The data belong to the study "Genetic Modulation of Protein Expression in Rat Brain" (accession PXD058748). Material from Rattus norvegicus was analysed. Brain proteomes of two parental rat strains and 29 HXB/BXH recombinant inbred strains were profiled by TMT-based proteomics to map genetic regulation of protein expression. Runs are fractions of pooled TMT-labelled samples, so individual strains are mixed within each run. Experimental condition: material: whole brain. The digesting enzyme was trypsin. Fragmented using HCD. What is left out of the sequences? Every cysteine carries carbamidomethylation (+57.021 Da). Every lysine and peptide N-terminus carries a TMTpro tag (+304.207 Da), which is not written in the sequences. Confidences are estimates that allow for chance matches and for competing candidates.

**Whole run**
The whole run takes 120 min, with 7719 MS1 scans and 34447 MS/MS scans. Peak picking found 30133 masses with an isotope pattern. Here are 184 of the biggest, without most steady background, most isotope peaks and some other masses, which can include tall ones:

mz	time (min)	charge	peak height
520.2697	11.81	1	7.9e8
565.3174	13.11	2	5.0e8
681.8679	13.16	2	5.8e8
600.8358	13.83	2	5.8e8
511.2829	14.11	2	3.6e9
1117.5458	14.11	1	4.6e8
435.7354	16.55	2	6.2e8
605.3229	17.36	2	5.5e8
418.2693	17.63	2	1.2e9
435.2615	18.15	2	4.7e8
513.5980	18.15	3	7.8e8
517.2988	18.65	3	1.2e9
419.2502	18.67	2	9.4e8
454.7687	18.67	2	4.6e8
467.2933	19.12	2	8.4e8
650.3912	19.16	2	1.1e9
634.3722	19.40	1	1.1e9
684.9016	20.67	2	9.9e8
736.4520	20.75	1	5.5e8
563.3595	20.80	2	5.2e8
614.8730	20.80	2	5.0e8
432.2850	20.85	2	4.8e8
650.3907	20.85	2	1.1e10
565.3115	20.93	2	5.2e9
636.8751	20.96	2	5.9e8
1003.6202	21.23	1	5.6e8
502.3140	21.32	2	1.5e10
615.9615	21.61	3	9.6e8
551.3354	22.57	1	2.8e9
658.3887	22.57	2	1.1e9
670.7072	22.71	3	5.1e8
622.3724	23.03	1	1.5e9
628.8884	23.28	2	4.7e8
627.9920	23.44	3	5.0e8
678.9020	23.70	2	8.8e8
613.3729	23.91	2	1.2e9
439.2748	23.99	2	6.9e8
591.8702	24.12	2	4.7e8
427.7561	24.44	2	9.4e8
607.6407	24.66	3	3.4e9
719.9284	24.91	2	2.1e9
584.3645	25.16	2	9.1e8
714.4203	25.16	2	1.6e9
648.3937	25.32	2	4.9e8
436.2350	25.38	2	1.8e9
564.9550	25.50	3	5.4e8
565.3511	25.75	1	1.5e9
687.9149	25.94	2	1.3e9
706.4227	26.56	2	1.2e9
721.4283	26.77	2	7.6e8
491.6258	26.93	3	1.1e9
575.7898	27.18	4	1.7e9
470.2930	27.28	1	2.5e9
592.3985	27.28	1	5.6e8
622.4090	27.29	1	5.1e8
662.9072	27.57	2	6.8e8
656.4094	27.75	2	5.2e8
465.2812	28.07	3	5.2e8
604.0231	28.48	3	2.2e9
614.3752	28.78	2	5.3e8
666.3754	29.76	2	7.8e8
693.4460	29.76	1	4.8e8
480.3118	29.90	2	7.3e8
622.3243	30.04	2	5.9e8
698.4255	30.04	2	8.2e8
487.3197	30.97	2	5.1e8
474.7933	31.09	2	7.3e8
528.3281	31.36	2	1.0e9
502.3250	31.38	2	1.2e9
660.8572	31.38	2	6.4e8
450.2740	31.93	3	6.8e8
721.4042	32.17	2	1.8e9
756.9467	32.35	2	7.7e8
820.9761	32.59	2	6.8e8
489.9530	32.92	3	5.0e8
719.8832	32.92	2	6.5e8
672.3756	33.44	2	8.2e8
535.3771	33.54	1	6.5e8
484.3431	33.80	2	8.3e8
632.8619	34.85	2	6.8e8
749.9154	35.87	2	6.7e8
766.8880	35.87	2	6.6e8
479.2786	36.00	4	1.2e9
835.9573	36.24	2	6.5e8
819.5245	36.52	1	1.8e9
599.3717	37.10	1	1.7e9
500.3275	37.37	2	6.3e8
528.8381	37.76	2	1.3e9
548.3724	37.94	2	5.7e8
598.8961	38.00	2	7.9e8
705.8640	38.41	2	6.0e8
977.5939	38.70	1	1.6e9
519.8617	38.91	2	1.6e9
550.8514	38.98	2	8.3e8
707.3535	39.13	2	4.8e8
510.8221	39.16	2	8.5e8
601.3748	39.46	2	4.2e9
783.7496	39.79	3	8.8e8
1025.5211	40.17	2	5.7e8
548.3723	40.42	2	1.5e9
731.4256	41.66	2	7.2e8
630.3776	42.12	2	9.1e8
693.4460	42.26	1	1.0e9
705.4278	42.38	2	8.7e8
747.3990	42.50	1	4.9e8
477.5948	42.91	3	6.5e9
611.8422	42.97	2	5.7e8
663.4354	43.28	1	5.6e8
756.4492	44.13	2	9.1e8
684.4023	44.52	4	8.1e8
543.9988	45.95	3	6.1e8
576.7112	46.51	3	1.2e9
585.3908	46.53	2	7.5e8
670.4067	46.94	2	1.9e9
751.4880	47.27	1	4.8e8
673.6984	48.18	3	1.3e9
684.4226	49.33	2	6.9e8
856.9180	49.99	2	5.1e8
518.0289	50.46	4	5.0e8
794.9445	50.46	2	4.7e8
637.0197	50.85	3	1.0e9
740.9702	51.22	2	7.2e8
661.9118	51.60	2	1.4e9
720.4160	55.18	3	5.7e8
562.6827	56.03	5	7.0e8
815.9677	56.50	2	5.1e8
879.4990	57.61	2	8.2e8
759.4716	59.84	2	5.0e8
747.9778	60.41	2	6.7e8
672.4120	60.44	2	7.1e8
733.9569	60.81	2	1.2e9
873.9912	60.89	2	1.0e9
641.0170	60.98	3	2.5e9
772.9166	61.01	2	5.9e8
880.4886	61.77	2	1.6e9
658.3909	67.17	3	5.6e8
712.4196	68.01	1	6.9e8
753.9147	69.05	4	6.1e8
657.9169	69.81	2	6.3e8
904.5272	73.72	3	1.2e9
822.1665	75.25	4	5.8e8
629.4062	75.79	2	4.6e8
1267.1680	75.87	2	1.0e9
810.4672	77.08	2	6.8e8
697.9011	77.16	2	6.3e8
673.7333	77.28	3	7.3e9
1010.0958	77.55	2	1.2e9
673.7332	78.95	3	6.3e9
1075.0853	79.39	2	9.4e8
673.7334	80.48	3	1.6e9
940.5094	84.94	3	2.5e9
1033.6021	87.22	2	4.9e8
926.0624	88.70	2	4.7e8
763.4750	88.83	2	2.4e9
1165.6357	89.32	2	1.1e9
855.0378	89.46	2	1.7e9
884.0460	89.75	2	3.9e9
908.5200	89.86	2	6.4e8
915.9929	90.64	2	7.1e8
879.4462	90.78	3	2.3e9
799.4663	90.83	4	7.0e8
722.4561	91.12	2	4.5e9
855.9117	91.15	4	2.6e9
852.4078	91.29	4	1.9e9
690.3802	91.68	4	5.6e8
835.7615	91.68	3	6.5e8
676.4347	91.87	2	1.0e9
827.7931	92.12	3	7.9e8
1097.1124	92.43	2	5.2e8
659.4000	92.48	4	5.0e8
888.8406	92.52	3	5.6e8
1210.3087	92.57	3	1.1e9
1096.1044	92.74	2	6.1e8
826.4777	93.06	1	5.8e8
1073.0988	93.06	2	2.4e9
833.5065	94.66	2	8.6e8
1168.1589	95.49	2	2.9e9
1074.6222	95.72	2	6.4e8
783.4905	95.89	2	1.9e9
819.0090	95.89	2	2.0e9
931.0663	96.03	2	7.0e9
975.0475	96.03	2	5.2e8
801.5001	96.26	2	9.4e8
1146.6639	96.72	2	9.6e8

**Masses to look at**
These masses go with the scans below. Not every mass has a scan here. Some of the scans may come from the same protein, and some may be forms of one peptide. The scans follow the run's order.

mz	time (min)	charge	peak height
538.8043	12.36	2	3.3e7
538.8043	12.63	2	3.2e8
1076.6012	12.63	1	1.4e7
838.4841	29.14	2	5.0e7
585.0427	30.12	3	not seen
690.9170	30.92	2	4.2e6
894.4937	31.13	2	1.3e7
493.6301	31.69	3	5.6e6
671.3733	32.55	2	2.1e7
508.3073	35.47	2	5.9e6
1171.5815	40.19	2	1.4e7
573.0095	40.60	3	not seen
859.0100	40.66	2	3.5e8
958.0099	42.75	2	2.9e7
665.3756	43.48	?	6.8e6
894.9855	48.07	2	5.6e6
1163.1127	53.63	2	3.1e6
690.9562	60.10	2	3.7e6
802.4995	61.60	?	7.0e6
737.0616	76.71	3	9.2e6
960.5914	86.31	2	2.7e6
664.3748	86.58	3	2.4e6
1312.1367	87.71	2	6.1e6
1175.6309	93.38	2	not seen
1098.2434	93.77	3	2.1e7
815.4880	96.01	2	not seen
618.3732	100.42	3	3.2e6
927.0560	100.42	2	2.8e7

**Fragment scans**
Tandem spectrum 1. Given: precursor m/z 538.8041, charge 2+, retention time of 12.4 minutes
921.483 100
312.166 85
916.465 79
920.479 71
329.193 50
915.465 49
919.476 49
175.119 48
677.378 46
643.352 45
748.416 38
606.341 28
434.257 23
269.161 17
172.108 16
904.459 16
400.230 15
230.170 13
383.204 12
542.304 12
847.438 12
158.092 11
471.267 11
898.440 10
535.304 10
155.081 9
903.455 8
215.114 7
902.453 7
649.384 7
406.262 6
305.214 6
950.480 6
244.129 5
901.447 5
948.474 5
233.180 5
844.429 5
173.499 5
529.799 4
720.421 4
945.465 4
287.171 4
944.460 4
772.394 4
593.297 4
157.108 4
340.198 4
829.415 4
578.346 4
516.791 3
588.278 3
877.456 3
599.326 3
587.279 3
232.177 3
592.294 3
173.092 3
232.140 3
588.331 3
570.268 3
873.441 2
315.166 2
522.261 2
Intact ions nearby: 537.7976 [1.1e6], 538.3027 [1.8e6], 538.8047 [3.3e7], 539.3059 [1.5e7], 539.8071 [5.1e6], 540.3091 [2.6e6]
Potential peptides:
1. ETAAAPGR 99%
Source protein: Microtubule-associated protein 6 (Map6, Q63560)
Fragment assignments:
ion	m/z
internal PG	155.081
y(1)-H2O	157.108
y(1)-NH3	158.092
internal TA	173.092
y(1)	175.119
y(2)-NH3	215.114
y(2)	232.140
internal TAA	244.129
intact tag	305.214
y(3)-NH3	312.166
internal TAAA	315.166
y(3)	329.193
y(4)-NH3	383.204
y(4)	400.230
a(1)	406.262
b(1)	434.257
y(5)	471.267
prec-H2O++	529.799
b(2)	535.304
y(6)	542.304
a(3)	578.346
b(3)-H2O	588.331
b(3)	606.341
y(7)	643.352
a(4)	649.384
b(4)	677.378
a(5)	720.421
b(5)	748.416

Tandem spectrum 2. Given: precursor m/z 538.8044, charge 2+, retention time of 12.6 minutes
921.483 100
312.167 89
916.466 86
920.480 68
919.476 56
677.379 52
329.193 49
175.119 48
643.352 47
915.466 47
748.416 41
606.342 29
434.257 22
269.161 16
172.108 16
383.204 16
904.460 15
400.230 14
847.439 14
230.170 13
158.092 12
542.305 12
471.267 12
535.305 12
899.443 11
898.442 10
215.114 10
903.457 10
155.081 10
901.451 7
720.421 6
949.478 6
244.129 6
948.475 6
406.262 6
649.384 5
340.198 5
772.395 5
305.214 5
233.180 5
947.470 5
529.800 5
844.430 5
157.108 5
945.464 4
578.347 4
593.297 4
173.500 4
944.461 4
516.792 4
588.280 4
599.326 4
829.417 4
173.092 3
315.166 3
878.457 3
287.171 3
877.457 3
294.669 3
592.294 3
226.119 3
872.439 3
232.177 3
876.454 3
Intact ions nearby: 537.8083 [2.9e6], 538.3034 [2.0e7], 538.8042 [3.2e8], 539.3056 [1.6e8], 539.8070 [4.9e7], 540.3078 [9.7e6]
The same precursor as scan 1 and at about the same time. The peaks in common include scan 1's b(4), b(5), y(1), y(3), y(4), y(5), y(6) and y(7).
Potential peptides:
1. ETAAAPGR 99%
Source protein: Microtubule-associated protein 6 (Map6, Q63560)
Fragment assignments:
ion	m/z
internal PG	155.081
y(1)-H2O	157.108
y(1)-NH3	158.092
internal TA	173.092
y(1)	175.119
y(2)-NH3	215.114
internal APG	226.119
internal TAA	244.129
intact tag	305.214
y(3)-NH3	312.167
internal TAAA	315.166
y(3)	329.193
y(4)-NH3	383.204
y(4)	400.230
a(1)	406.262
b(1)	434.257
y(5)	471.267
prec-H2O++	529.800
b(2)	535.305
y(6)	542.305
a(3)	578.347
b(3)	606.342
y(7)	643.352
a(4)	649.384
b(4)	677.379
a(5)	720.421
b(5)	748.416

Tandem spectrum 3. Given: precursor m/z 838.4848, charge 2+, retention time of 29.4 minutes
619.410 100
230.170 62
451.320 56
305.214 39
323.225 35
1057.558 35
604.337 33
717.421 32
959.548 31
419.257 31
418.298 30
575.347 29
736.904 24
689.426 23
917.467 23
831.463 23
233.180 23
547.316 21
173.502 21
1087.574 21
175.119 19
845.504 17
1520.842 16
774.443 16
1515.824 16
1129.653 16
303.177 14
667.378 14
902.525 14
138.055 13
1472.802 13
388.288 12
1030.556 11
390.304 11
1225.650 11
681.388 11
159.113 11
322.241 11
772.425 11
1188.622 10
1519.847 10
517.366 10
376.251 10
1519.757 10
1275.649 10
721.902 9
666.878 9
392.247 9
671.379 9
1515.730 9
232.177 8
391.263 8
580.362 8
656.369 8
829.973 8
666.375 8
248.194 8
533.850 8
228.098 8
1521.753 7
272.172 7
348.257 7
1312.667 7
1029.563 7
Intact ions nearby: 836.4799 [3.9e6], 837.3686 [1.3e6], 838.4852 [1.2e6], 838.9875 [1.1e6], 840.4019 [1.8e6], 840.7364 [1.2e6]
Potential peptides:
1. NQGLGGPEPAK 99%
Source protein: Microtubule-associated protein 6 (Map6, Q63560)
Fragment assignments:
ion	m/z
intact tag	305.214
a(1)	391.263
b(1)	419.257
y(1)	451.320
b(2)	547.316
b(3)	604.337
y(3)	619.410
a(4)	689.426
b(4)	717.421
b(5)	774.443
prec-NH3++	829.973
b(6)	831.463
y(5)	845.504
y(6)	902.525
y(7)	959.548
a(8)	1029.563
b(8)	1057.558
y(9)	1129.653
b(10)	1225.650

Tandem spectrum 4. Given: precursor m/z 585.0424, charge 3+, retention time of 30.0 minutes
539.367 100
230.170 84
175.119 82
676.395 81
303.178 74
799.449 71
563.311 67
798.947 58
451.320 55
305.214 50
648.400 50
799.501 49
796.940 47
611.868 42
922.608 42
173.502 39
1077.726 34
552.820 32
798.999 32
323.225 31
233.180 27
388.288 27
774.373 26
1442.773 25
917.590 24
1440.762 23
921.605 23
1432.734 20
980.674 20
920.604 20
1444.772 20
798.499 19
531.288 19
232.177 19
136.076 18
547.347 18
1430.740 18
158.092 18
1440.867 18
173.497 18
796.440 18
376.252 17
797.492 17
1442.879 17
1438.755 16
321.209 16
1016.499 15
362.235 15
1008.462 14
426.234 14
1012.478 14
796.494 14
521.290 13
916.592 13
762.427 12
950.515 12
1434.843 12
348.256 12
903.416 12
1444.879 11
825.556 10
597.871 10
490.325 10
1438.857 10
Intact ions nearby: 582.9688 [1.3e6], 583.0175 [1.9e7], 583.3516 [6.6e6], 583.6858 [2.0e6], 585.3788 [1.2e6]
Potential peptides:
1. GGSGLPPKK 75%
2. anything else 25%
Source protein: RNA helicase (Ddx17, A6HSS3), if the peptide is right
Fragment assignments:
ion	m/z
intact tag	305.214
b(1)	362.235
y(1)	451.320
y(4)++	539.367
b(4)	563.311
a(5)	648.400
b(5)	676.395
y(3)	980.674
y(4)	1077.726

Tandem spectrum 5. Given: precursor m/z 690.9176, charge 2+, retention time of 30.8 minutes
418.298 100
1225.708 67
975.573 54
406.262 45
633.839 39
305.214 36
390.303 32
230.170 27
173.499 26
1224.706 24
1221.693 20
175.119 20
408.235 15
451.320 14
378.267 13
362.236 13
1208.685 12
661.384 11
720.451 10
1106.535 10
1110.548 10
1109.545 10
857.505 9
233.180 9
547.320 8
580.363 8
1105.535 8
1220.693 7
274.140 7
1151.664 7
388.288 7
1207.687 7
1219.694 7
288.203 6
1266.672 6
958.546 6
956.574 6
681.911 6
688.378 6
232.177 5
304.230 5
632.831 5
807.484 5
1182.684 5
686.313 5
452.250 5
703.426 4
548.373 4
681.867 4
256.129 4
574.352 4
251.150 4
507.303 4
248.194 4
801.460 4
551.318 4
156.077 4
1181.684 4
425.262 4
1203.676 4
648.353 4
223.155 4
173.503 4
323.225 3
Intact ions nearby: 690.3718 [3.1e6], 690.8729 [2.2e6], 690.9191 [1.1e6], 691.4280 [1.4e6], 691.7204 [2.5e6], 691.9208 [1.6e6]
Potential peptides:
1. TPASPVVHIR 99%
Source protein: Heterogeneous nuclear ribonucleoprotein L (Hnrnpl, F1LQ48)
Fragment assignments:
ion	m/z
y(1)	175.119
internal PAS	256.129
y(2)	288.203
intact tag	305.214
a(1)	378.267
b(1)	406.262
y(3)-NH3	408.235
y(3)	425.262
internal PASPV	452.250
y(4)-NH3	507.303
b(8)++	547.320
internal PASPVV	551.318
b(3)	574.352
b(4)	661.384
prec-H2O++	681.911
y(6)-NH3	703.426
y(6)	720.451
y(7)	807.484
b(6)	857.505
b(7)	956.574
y(9)-NH3	958.546
y(9)	975.573

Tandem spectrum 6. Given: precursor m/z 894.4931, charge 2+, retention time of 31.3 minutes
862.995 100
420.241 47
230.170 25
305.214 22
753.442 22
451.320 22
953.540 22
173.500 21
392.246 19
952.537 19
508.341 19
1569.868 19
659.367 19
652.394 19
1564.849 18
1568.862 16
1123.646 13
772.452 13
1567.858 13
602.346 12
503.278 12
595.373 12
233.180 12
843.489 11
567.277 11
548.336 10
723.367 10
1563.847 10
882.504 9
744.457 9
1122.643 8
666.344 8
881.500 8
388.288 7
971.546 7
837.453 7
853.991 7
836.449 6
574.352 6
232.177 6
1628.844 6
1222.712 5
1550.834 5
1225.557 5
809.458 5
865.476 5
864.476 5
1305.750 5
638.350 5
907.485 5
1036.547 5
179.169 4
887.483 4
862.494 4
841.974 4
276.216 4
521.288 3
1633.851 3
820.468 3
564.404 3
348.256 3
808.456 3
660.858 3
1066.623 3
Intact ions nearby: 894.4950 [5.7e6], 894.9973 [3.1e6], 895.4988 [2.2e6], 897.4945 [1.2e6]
Potential peptides:
1. DM[+15.9949]VGIAQTGSGK 99%
Source protein: RNA helicase (Ddx17, A6HSS3)
Fragment assignments:
ion	m/z
intact tag	305.214
a(1)	392.246
b(1)	420.241
y(1)	451.320
b(2)-CH4SO	503.278
y(2)	508.341
b(2)	567.277
y(3)	595.373
b(3)-CH4SO	602.346
a(3)	638.350
y(4)	652.394
b(4)-CH4SO	659.367
b(3)	666.344
b(4)	723.367
y(5)	753.442
b(5)-CH4SO	772.452
a(5)	808.456
b(5)	836.449
b(6)-CH4SO	843.489
prec-CH4SO++	862.494
y(6)-NH3	864.476
y(6)-NH3 iso1	865.476
y(6)	881.500
b(6)	907.485
y(7)	952.537
y(7) iso1	953.540
b(7)-CH4SO	971.546
y(9)	1122.643

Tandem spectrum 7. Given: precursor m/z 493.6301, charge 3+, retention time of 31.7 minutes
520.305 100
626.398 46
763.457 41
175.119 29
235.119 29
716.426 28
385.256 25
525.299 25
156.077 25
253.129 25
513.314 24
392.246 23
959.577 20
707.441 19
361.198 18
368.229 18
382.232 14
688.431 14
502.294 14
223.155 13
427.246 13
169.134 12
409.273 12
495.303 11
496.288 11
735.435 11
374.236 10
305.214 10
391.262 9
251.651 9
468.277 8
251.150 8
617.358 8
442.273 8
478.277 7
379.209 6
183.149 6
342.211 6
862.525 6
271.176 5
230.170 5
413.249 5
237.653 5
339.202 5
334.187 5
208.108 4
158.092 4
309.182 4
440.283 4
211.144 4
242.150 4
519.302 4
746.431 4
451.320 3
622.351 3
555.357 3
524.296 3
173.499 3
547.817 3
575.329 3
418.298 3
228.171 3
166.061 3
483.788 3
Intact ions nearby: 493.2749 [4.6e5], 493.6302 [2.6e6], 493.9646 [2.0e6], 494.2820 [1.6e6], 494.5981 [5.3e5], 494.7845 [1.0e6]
Potential peptides:
1. SQPVHIQPLR 99%
Source protein: Growth factor receptor-bound protein 10 (Grb10, P0CE43)
Fragment assignments:
ion	m/z
y(1)-NH3	158.092
y(1)	175.119
internal PL-CO	183.149
internal PL	211.144
internal HI-CO	223.155
internal IQ	242.150
internal HI	251.150
y(2)-NH3	271.176
intact tag	305.214
internal PVH	334.187
internal IQP	339.202
y(3)-NH3	368.229
internal HIQ	379.209
y(6)++	382.232
y(3)	385.256
b(1)	392.246
b(5)++	427.246
internal VHIQ	478.277
b(6)++	483.788
y(4)-H2O	495.303
y(4)-NH3	496.288
b(2)-H2O	502.294
y(4)	513.314
b(2)	520.305
b(7)++	547.817
internal PVHIQ	575.329
b(3)	617.358
y(5)	626.398
a(4)	688.431
b(4)	716.426
y(6)-NH3	746.431
y(6)	763.457
y(7)	862.525
y(8)	959.577

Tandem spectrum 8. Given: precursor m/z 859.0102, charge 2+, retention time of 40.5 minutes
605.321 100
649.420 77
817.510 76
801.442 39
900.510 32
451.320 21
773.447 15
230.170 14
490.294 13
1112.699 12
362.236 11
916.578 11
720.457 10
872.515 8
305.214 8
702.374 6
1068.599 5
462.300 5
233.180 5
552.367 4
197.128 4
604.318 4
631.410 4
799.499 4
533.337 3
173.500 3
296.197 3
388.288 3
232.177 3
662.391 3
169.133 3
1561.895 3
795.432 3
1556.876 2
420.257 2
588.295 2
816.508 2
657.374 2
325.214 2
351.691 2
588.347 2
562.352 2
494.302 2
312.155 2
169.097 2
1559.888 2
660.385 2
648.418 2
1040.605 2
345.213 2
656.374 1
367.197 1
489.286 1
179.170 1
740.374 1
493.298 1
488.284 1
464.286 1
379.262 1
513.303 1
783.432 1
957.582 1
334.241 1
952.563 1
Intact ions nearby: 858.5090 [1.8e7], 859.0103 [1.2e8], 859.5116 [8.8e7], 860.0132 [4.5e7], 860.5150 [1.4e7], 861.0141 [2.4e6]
Potential peptides:
1. GQDPVVPAPTK 99%
Source protein: Microtubule-associated protein 6 (Map6, Q63560)
Fragment assignments:
ion	m/z
internal PA	169.097
internal PV-CO	169.133
internal PV	197.128
internal PVV	296.197
intact tag	305.214
internal DPV	312.155
a(1)	334.241
b(1)	362.236
internal PAPT	367.197
y(1)	451.320
a(2)	462.300
internal PVVPA	464.286
b(2)	490.294
y(2)	552.367
b(3)-NH3	588.295
b(3)	605.321
y(3)-H2O	631.410
y(3)	649.420
b(4)	702.374
y(4)	720.457
a(5)	773.447
b(5)-H2O	783.432
y(5)-H2O	799.499
b(5)	801.442
y(5)	817.510
a(6)	872.515
b(6)	900.510
y(6)	916.578
a(8)	1040.605
b(8)	1068.599
y(8)	1112.699

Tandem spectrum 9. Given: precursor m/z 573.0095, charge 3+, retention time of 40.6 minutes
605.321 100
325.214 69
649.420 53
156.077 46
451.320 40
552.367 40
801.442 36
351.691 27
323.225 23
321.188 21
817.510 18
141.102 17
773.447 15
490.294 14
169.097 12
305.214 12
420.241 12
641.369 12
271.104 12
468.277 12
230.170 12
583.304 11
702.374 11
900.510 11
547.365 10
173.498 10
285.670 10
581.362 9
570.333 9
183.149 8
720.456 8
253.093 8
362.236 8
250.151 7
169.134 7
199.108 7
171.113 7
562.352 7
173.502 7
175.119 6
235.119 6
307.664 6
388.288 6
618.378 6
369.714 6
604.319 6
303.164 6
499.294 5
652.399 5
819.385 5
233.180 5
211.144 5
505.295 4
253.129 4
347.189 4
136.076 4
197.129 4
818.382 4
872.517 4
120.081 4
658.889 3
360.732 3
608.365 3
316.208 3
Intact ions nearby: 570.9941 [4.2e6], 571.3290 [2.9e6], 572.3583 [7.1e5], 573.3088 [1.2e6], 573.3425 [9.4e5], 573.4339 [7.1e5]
Same neutral mass as scan 8, at another charge and at about the same time. Shared peaks include scan 8's b(4), b(5), b(6), y(1), y(2), y(3), y(4) and y(5).
Potential peptides:
1. GQDPVVPAPTK 99%
Source protein: Microtubule-associated protein 6 (Map6, Q63560)
Fragment assignments:
ion	m/z
internal PA-CO	141.102
internal PA	169.097
internal PV-CO	169.134
internal PT-CO	171.113
internal PV	197.129
internal PT	199.108
intact tag	305.214
y(3)-H2O++	316.208
y(3)++	325.214
y(4)++	360.732
b(1)	362.236
y(1)	451.320
b(2)	490.294
y(2)	552.367
b(3)	605.321
y(3)	649.420
b(4)	702.374
y(4)	720.456
a(5)	773.447
b(5)	801.442
y(5)	817.510
a(6)	872.517
b(6)	900.510

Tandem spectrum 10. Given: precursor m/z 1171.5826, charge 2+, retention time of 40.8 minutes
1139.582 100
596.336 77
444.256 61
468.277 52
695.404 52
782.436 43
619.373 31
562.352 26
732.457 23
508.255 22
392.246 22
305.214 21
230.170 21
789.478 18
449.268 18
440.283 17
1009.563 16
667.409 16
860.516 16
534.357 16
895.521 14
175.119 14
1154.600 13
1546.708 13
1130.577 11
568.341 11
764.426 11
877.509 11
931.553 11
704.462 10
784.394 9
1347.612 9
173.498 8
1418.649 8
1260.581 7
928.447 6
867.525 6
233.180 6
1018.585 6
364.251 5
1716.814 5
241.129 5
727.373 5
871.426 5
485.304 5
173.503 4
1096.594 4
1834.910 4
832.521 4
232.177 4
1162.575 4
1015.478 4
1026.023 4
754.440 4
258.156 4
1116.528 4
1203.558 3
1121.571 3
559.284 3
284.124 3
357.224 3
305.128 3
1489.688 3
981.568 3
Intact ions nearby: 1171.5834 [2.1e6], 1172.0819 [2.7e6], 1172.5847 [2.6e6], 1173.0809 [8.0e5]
Potential peptides:
1. SGLGLGAASGSTSGSGPADSVM[+15.9949]R 99%
Source protein: Microtubule-associated protein 6 (Map6, Q63560)
Fragment assignments:
ion	m/z
y(1)	175.119
y(2)-CH4SO	258.156
internal PAD	284.124
y(2)-NH3	305.128
intact tag	305.214
y(3)-CH4SO	357.224
a(1)	364.251
b(1)	392.246
y(4)-CH4SO	444.256
b(2)	449.268
y(4)	508.255
a(3)	534.357
y(5)-CH4SO	559.284
b(3)	562.352
b(4)	619.373
a(5)	704.462
y(7)-CH4SO	727.373
b(5)	732.457
y(8)-CH4SO	784.394
b(6)	789.478
a(7)	832.521
b(7)	860.516
y(9)-CH4SO	871.426
y(10)-CH4SO	928.447
b(8)	931.553
y(11)-CH4SO	1015.478
b(9)	1018.585
y(12)-CH4SO	1116.528
prec-CH4SO++	1139.582
prec-H2O++	1162.575
y(13)-CH4SO	1203.558
y(14)-CH4SO	1260.581
y(15)-CH4SO	1347.612
y(16)-CH4SO	1418.649
y(17)-CH4SO	1489.688
y(18)-CH4SO	1546.708
y(20)-CH4SO	1716.814
b(19)	1834.910

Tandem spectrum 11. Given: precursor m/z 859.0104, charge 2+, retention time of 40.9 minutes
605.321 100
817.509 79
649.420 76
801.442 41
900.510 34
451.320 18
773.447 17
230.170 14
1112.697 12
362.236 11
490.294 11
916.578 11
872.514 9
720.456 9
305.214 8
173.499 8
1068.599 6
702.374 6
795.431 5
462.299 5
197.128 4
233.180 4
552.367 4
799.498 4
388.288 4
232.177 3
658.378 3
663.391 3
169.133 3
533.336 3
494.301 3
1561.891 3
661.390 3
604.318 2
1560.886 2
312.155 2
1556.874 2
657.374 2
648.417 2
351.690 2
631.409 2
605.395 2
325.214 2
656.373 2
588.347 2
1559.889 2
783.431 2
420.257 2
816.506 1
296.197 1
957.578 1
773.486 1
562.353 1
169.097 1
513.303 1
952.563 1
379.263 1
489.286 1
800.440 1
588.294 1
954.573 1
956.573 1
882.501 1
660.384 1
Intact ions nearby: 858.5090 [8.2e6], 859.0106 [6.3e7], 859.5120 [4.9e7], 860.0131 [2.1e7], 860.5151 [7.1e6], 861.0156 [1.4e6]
The same precursor as scan 8 and at about the same time. Shared peaks include scan 8's b(8), y(1), y(2), y(3), y(4), y(5), y(6) and y(8).
Potential peptides:
1. GQDPVVPAPTK 99%
Source protein: Microtubule-associated protein 6 (Map6, Q63560)
Fragment assignments:
ion	m/z
internal PA	169.097
internal PV-CO	169.133
internal PV	197.128
internal PVV	296.197
intact tag	305.214
internal DPV	312.155
b(1)	362.236
y(1)	451.320
a(2)	462.299
b(2)	490.294
y(2)	552.367
b(3)-NH3	588.294
b(3)	605.321
y(3)-H2O	631.409
y(3)	649.420
b(4)	702.374
y(4)	720.456
a(5)	773.447
b(5)-H2O	783.431
y(5)-H2O	799.498
b(5)	801.442
y(5)	817.509
a(6)	872.514
b(6)-H2O	882.501
b(6)	900.510
y(6)	916.578
b(8)	1068.599
y(8)	1112.697

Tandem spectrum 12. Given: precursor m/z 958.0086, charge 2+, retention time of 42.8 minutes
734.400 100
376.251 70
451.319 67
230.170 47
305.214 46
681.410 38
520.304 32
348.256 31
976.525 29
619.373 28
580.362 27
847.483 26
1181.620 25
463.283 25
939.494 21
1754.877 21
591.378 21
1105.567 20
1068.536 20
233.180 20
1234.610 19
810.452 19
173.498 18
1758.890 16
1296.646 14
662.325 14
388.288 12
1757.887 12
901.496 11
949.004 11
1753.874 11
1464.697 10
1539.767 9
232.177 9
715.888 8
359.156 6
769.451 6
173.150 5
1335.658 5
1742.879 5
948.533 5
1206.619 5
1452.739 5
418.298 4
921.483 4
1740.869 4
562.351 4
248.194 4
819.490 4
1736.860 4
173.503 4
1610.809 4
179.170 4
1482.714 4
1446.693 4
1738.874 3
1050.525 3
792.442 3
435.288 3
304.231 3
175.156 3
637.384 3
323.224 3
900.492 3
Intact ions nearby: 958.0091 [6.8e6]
Potential peptides:
1. ASGVDIEEETEK 99%
Source protein: NFX1-type zinc finger-containing protein 1 (Znfx1, Q7TP99)
Fragment assignments:
ion	m/z
intact tag	305.214
a(1)	348.256
internal SGVD	359.156
b(1)	376.251
a(2)	435.288
y(1)	451.319
b(2)	463.283
b(3)	520.304
y(2)-H2O	562.351
y(2)	580.362
a(4)	591.378
b(4)	619.373
y(3)	681.410
b(5)	734.400
y(4)-H2O	792.442
y(4)	810.452
a(6)	819.490
b(6)	847.483
y(5)-H2O	921.483
y(5)	939.494
a(7)	948.533
prec-H2O++	949.004
b(7)	976.525
y(6)-H2O	1050.525
y(6)	1068.536
b(8)	1105.567
y(7)	1181.620
a(9)	1206.619
b(9)	1234.610
y(8)	1296.646
b(10)	1335.658
b(11)-H2O	1446.693
y(10)	1452.739
b(11)	1464.697
y(11)	1539.767

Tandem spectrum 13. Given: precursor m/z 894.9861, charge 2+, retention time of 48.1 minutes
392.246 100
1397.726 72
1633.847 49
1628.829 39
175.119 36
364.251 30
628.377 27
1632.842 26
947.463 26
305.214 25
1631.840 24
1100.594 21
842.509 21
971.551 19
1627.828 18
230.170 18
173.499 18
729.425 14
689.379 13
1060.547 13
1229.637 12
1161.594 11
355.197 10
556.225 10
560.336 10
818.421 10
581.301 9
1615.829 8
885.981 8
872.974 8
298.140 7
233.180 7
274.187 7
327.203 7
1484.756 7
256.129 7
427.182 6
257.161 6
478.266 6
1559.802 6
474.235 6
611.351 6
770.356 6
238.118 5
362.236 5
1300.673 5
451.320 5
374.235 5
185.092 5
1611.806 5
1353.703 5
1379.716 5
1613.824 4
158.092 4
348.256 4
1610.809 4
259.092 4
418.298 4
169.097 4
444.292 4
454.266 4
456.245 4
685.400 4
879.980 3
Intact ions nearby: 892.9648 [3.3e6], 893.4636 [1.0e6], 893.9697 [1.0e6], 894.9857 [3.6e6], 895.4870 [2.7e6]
Potential peptides:
1. SPAEEEITPSAVVR 99%
Source protein: Pleckstrin homology domain containing A6 (Plekha6, A0A8I6AI30)
Fragment assignments:
ion	m/z
y(1)-NH3	158.092
internal PA	169.097
y(1)	175.119
internal PS	185.092
internal PSA-H2O	238.118
internal PSA	256.129
y(2)-NH3	257.161
internal EE	259.092
y(2)	274.187
internal PAE	298.140
intact tag	305.214
internal PSAV	355.197
a(1)	364.251
b(1)	392.246
internal PAEE	427.182
y(4)	444.292
internal PSAVV	454.266
internal PAEEE	556.225
b(3)	560.336
y(6)-NH3	611.351
y(6)	628.377
b(4)	689.379
y(7)	729.425
b(5)	818.421
y(8)	842.509
prec-H2O++	885.981
b(6)	947.463
y(9)	971.551
b(7)	1060.547
y(10)	1100.594
b(8)	1161.594
y(11)	1229.637
y(12)	1300.673
y(13)-H2O	1379.716
y(13)	1397.726

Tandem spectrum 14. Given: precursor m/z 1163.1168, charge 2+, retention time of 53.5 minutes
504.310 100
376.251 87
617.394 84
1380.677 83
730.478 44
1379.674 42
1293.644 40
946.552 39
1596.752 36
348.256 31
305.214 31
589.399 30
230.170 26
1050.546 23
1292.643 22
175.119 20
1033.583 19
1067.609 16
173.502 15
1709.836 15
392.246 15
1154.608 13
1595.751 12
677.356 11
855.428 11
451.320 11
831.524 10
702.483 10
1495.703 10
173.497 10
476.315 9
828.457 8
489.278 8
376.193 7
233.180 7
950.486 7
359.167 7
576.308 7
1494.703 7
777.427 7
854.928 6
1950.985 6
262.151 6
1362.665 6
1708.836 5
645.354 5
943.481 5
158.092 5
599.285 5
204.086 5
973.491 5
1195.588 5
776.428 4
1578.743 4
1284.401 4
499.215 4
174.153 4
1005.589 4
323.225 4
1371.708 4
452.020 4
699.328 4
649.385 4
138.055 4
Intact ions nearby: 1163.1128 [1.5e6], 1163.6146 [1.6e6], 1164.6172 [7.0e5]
Potential peptides:
1. AQLITDSPGSTSSVTSINSR 99%
Source protein: 5-hydroxytryptamine receptor 1B (Htr1b, P28564)
Fragment assignments:
ion	m/z
y(1)-NH3	158.092
y(1)	175.119
y(2)	262.151
intact tag	305.214
a(1)	348.256
y(3)-NH3	359.167
y(3)	376.193
b(1)	376.251
a(2)	476.315
y(4)	489.278
b(2)	504.310
y(5)	576.308
a(3)	589.399
b(3)	617.394
y(6)	677.356
a(4)	702.483
b(4)	730.478
y(7)	776.428
b(5)	831.524
y(17)++	854.928
y(17)++ iso1	855.428
b(6)	946.552
y(9)	950.486
a(7)	1005.589
b(7)	1033.583
prec-NH3++	1154.608
y(12)	1195.588
y(13)	1292.643
y(14)	1379.674
y(15)	1494.703
y(15) iso1	1495.703
y(16)	1595.751
y(17)	1708.836

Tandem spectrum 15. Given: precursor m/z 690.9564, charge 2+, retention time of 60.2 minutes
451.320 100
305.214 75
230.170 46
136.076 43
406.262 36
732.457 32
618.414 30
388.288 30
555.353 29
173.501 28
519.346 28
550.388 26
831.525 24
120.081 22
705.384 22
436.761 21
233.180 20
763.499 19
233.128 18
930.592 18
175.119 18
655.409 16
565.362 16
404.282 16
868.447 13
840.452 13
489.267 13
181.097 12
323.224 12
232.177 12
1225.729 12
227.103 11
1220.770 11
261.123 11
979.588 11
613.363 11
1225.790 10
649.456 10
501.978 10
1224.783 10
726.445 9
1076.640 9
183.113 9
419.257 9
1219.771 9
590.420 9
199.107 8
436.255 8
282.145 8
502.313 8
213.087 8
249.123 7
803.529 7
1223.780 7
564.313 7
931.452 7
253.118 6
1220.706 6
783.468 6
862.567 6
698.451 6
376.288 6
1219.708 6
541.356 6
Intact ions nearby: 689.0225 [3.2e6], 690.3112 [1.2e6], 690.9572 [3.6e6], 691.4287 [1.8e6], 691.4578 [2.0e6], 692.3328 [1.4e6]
Potential peptides:
1. TLVNVVK 99%
Source protein: General transcription factor IIE subunit 1 (Gtf2e1, A6IR94)
Fragment assignments:
ion	m/z
intact tag	305.214
b(1)	406.262
y(1)	451.320
b(2)	519.346
y(2)	550.388
a(3)	590.420
b(3)	618.414
y(3)	649.456
b(4)	732.457
y(4)	763.499
a(5)	803.529
b(5)	831.525
y(5)	862.567
b(6)	930.592

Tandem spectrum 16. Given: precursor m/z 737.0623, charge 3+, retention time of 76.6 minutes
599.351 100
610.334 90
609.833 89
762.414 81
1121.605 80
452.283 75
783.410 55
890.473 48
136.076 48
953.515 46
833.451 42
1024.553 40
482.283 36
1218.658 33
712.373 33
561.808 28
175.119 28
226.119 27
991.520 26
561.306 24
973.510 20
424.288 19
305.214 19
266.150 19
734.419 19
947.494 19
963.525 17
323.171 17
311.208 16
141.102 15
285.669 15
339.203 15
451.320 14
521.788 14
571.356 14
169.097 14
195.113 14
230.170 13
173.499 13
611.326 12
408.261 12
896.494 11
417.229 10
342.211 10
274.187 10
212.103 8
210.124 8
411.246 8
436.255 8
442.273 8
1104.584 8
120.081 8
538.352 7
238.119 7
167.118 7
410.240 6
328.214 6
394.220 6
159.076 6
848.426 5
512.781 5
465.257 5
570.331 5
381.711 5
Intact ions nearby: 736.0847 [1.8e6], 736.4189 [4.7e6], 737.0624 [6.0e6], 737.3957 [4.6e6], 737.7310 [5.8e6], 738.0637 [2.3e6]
Potential peptides:
1. FFYAGTPPAGLATEAHVR 99%
Source protein: Endonuclease domain containing 1 (Endod1, D3ZIP8)
Fragment assignments:
ion	m/z
immonium F	120.081
immonium Y	136.076
internal PA-CO	141.102
internal GT	159.076
internal PP-CO	167.118
internal PA	169.097
y(1)	175.119
internal PP	195.113
internal PAG	226.119
internal PPA	266.150
y(2)	274.187
intact tag	305.214
internal PPAG	323.171
internal PAGL	339.203
y(3)-NH3	394.220
internal PAGLA	410.240
y(3)	411.246
a(1)	424.288
internal PPAGL	436.255
b(1)	452.283
y(4)-NH3	465.257
y(4)	482.283
y(10)++	512.781
y(11)++	561.306
y(11)++ iso1	561.808
a(2)	571.356
b(2)	599.351
y(12)++	609.833
y(12)++ iso1	610.334
y(5)	611.326
y(6)	712.373
a(3)	734.419
b(3)	762.414
y(7)	783.410
b(4)	833.451
b(5)	890.473
y(8)	896.494
y(9)	953.515
a(6)	963.525
b(6)-H2O	973.510
b(6)	991.520
y(10)	1024.553
y(11)-NH3	1104.584
y(11)	1121.605
y(12)	1218.658

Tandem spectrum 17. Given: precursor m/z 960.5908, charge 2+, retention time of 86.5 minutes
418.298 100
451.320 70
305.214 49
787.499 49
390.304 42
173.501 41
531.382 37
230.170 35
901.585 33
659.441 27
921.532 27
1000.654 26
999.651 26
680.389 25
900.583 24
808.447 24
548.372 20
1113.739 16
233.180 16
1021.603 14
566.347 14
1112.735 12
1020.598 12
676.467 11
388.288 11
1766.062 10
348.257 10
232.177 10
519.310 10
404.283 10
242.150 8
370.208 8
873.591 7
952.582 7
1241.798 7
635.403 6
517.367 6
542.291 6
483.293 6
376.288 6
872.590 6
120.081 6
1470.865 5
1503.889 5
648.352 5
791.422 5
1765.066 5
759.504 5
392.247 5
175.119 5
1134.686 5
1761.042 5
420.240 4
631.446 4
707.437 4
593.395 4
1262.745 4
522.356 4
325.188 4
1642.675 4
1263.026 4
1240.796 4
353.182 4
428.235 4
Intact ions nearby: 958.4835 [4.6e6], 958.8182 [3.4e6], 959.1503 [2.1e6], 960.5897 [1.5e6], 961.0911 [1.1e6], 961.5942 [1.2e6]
Potential peptides:
1. IIQQIVIQNDK 99%
Source protein: Disheveled-associated activator of morphogenesis 1 (Daam1, A0A8I6GM04)
Fragment assignments:
ion	m/z
internal IQ	242.150
intact tag	305.214
internal IQQ	370.208
a(1)	390.304
b(1)	418.298
y(1)	451.320
internal IQQI	483.293
b(2)	531.382
y(2)	566.347
a(3)	631.446
b(3)	659.441
y(3)	680.389
a(4)	759.504
b(4)	787.499
y(4)-NH3	791.422
y(4)	808.447
a(5)	872.590
b(5)	900.583
y(5)	921.532
b(6)	999.651
b(6) iso1	1000.654
y(6)	1020.598
y(6) iso1	1021.603
b(7)	1112.735
b(7) iso1	1113.739
b(8)	1240.796

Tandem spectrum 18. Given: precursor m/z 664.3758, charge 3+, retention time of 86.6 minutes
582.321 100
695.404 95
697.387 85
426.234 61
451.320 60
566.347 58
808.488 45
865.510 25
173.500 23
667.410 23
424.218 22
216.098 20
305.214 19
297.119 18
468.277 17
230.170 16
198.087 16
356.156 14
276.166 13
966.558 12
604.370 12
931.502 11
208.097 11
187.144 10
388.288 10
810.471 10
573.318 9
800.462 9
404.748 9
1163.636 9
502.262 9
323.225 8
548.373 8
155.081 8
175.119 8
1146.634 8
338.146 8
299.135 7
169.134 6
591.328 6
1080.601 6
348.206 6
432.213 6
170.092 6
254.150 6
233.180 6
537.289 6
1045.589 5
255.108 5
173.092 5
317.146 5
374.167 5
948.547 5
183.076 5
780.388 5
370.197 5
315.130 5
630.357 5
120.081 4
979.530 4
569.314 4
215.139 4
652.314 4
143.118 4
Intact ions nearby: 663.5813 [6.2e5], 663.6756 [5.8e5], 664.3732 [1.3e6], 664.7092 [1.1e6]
Potential peptides:
1. YNILGTNTIMDK 99%
Source protein: Heterogeneous nuclear ribonucleoprotein U (Hnrnpu, Q6IMY8)
Fragment assignments:
ion	m/z
internal TI-CO	187.144
internal TN-H2O	198.087
internal TI	215.139
internal TN	216.098
internal TNT-H2O	299.135
intact tag	305.214
internal TNT	317.146
internal GTNT	374.167
y(1)	451.320
b(1)	468.277
y(2)	566.347
b(2)	582.321
a(3)	667.410
b(3)	695.404
y(3)	697.387
b(4)	808.488
y(4)	810.471
b(5)	865.510
b(6)-H2O	948.547
b(6)	966.558
b(7)	1080.601
b(8)-H2O	1163.636

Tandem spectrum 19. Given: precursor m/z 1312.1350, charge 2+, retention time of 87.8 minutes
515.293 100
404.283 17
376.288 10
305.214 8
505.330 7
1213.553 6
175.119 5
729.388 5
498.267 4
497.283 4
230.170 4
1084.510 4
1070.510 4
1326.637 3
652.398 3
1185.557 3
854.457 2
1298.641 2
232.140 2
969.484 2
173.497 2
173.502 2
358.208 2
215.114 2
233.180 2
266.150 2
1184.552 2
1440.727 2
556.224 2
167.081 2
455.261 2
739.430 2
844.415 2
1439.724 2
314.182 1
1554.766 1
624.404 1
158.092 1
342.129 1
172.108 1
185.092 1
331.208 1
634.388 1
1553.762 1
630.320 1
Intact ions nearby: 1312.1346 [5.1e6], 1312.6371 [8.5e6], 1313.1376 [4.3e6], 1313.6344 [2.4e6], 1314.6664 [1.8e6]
Potential peptides:
1. VTFSDDDEIINPEDVDPSVGR 99%
Source protein: Nuclear inhibitor of protein phosphatase 1 (Ppp1r8, A0A0G2JWS4)
Fragment assignments:
ion	m/z
y(1)-NH3	158.092
internal PS-H2O	167.081
y(1)	175.119
internal PS	185.092
y(2)-NH3	215.114
y(2)	232.140
intact tag	305.214
y(3)-NH3	314.182
y(3)	331.208
internal PED	342.129
a(1)	376.288
b(1)	404.283
y(5)-H2O	497.283
y(5)-NH3	498.267
b(2)	505.330
y(5)	515.293
internal PEDVD	556.224
a(3)	624.404
y(6)	630.320
b(3)-H2O	634.388
b(3)	652.398
y(7)	729.388
b(4)	739.430
y(8)	844.415
b(5)	854.457
b(6)	969.484
y(10)	1070.510
b(7)	1084.510
y(11)	1184.552
a(8)	1185.557
b(8)	1213.553
a(9)	1298.641
b(9)	1326.637
b(10)	1439.724
b(10) iso1	1440.727
b(11)	1553.762
b(11) iso1	1554.766

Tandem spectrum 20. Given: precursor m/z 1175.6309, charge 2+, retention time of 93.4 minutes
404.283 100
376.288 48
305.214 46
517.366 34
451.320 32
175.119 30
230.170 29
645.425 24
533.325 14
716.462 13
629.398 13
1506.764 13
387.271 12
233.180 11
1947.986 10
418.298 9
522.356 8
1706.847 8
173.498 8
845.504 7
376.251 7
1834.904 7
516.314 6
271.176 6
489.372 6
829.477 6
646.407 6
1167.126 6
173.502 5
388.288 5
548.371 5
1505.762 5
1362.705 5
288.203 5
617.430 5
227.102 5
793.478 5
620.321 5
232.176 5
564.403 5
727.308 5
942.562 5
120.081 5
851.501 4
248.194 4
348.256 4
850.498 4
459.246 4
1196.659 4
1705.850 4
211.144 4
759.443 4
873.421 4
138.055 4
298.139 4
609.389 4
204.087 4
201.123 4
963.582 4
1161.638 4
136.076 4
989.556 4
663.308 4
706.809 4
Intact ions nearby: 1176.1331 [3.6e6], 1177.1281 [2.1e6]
Potential peptides:
1. VIQAEGSNSSMLAEIEVLR 99%
Source protein: Leucine zipper protein 1 (Luzp1, Q9ESV1)
Fragment assignments:
ion	m/z
y(1)	175.119
y(2)-NH3	271.176
y(2)	288.203
intact tag	305.214
a(1)	376.288
y(3)	387.271
b(1)	404.283
a(2)	489.372
y(4)	516.314
b(2)	517.366
a(3)	617.430
y(5)	629.398
b(3)	645.425
b(4)	716.462
y(7)	829.477
b(5)	845.504
y(8)	942.562
b(7)	989.556
prec-NH3++	1167.126
y(14)	1505.762
y(16)	1705.850
y(16) iso1	1706.847

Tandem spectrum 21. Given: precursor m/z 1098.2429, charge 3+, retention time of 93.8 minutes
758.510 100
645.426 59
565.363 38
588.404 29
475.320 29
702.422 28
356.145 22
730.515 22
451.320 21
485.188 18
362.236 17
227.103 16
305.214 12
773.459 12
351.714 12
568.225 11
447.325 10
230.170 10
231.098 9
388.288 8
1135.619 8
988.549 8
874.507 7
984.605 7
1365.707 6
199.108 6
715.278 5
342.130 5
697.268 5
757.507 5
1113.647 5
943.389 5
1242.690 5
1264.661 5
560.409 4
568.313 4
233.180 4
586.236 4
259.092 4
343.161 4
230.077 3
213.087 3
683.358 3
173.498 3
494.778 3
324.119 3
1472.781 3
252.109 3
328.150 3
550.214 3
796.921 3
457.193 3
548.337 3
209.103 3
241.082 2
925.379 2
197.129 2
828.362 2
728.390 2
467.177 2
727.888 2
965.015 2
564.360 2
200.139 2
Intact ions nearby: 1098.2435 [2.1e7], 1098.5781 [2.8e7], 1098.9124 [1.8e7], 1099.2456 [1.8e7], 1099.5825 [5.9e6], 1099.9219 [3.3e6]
Potential peptides:
1. GLLGLPEEETELDNLTEFNTAHNK 99%
Source protein: Nuclear inhibitor of protein phosphatase 1 (Ppp1r8, A0A0G2JWS4)
Fragment assignments:
ion	m/z
internal PE-CO	199.108
internal AH	209.103
internal ET-H2O	213.087
internal PE	227.103
internal DN	230.077
internal ET	231.098
internal EE-H2O	241.082
internal HN	252.109
internal EE	259.092
intact tag	305.214
internal LDN	343.161
y(3)++	351.714
internal PEE	356.145
b(1)	362.236
a(2)	447.325
y(1)	451.320
b(2)	475.320
internal PEEE	485.188
y(6)++	494.778
y(2)-NH3	548.337
a(3)	560.409
y(2)	565.363
y(7)++	568.313
internal PEEET	586.236
b(3)	588.404
b(4)	645.426
y(9)++	683.358
y(3)	702.422
internal PEEETE	715.278
a(5)	730.515
b(5)	758.510
y(4)	773.459
y(11)++	796.921
y(5)	874.507
b(7)	984.605
y(6)	988.549
b(8)	1113.647
y(7)	1135.619
b(9)	1242.690
y(8)	1264.661
y(9)	1365.707
b(11)	1472.781

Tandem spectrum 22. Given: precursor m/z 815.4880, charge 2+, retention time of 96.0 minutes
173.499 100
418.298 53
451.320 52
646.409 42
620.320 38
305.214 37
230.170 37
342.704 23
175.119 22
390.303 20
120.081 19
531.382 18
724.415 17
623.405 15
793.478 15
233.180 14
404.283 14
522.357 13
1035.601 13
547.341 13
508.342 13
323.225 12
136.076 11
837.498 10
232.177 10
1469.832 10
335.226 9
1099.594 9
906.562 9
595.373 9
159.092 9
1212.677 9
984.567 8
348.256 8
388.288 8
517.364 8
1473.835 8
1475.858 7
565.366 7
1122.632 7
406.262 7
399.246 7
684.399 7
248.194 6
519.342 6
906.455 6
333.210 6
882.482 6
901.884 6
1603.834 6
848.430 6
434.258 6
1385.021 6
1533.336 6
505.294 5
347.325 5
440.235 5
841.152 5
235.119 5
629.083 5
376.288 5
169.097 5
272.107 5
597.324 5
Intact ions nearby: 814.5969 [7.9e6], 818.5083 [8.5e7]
Potential peptides:
1. LIDFLESGK 99%
Source protein: RNA helicase (Ddx17, A6HSS3)
Fragment assignments:
ion	m/z
immonium F	120.081
intact tag	305.214
a(1)	390.303
b(1)	418.298
y(1)	451.320
y(2)	508.342
b(2)	531.382
y(3)	595.373
b(3)	646.409
y(4)	724.415
b(4)	793.478
y(5)	837.498
b(5)	906.562
y(6)	984.567
b(6)	1035.601
y(7)	1099.594
b(7)	1122.632
y(8)	1212.677

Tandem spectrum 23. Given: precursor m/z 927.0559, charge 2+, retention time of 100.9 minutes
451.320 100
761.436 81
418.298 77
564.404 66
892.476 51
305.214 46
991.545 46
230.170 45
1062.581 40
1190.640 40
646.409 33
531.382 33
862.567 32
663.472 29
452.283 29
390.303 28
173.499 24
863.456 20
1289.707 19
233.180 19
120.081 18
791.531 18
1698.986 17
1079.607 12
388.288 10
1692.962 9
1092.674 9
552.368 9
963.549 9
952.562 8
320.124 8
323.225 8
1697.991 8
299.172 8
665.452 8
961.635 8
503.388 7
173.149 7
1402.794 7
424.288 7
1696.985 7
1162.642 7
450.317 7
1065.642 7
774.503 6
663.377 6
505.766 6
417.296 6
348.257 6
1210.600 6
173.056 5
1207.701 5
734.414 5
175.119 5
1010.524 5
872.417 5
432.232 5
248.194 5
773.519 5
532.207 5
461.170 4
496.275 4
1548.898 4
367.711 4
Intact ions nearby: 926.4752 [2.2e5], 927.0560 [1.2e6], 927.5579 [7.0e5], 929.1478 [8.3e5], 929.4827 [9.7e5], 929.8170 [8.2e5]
Potential peptides:
1. LIDDMVAQVLK 99%
Source protein: Isocitrate dehydrogenase [NADP], mitochondrial (Idh2, P56574)
Fragment assignments:
ion	m/z
internal VAQ	299.172
intact tag	305.214
a(1)	390.303
b(1)	418.298
y(1)	451.320
internal DDMV	461.170
a(2)	503.388
b(2)	531.382
y(2)	564.404
b(3)	646.409
y(3)	663.472
b(4)	761.436
y(4)-H2O	773.519
y(4)-NH3	774.503
y(4)	791.531
y(5)	862.567
b(5)	892.476
y(6)	961.635
a(6)	963.549
b(6)	991.545
b(7)	1062.581
y(7)	1092.674
a(8)	1162.642
b(8)	1190.640
y(8)	1207.701
b(9)	1289.707
b(10)	1402.794

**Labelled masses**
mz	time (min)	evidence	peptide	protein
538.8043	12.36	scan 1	ETAAAPGR	Map6
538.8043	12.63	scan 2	ETAAAPGR	Map6
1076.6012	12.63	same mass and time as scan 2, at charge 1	ETAAAPGR	Map6
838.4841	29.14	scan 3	NQGLGGPEPAK	Map6
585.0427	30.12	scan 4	GGSGLPPKK (uncertain)	Ddx17, if the peptide is right
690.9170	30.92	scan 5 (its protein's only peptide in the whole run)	TPASPVVHIR	Hnrnpl (rests on one peptide)
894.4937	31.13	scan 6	DM[+15.9949]VGIAQTGSGK	Ddx17
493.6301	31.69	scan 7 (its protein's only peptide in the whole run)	SQPVHIQPLR	Grb10 (rests on one peptide)
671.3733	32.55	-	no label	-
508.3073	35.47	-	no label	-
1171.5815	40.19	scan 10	SGLGLGAASGSTSGSGPADSVM[+15.9949]R	Map6
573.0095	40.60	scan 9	GQDPVVPAPTK	Map6
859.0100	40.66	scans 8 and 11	GQDPVVPAPTK	Map6
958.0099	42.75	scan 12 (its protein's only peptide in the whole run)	ASGVDIEEETEK	Znfx1 (rests on one peptide)
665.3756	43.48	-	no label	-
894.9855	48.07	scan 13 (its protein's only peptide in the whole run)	SPAEEEITPSAVVR	Plekha6 (rests on one peptide)
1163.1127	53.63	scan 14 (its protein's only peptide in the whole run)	AQLITDSPGSTSSVTSINSR	Htr1b (rests on one peptide)
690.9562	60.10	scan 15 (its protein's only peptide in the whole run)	TLVNVVK	Gtf2e1 (rests on one peptide)
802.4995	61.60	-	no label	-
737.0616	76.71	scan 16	FFYAGTPPAGLATEAHVR	Endod1
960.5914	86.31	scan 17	IIQQIVIQNDK	Daam1
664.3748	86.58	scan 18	YNILGTNTIMDK	Hnrnpu
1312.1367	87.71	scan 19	VTFSDDDEIINPEDVDPSVGR	Ppp1r8
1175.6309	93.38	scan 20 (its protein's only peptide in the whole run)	VIQAEGSNSSMLAEIEVLR	Luzp1 (rests on one peptide)
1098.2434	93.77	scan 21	GLLGLPEEETELDNLTEFNTAHNK	Ppp1r8
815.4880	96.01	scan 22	LIDFLESGK	Ddx17
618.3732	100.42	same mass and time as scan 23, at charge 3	LIDDMVAQVLK	Idh2
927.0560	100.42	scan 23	LIDDMVAQVLK	Idh2

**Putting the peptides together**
- Scans 1, 2, 3, 8, 9, 10 and 11: 4 peptides of Microtubule-associated protein 6 (Map6, Q63560). These scans cover residues 90-120, 813-823 and 898-908 of its 952 residues.
- Scans 6 and 22: 2 peptides of RNA helicase (Ddx17, A6HSS3). These scans cover residues 131-142 and 226-234 of its 652 residues. Scan 4 may belong here too.
- Scans 19 and 21: 2 peptides of Nuclear inhibitor of protein phosphatase 1 (Ppp1r8, A0A0G2JWS4). These scans cover residues 152-175 and 201-221 of its 351 residues.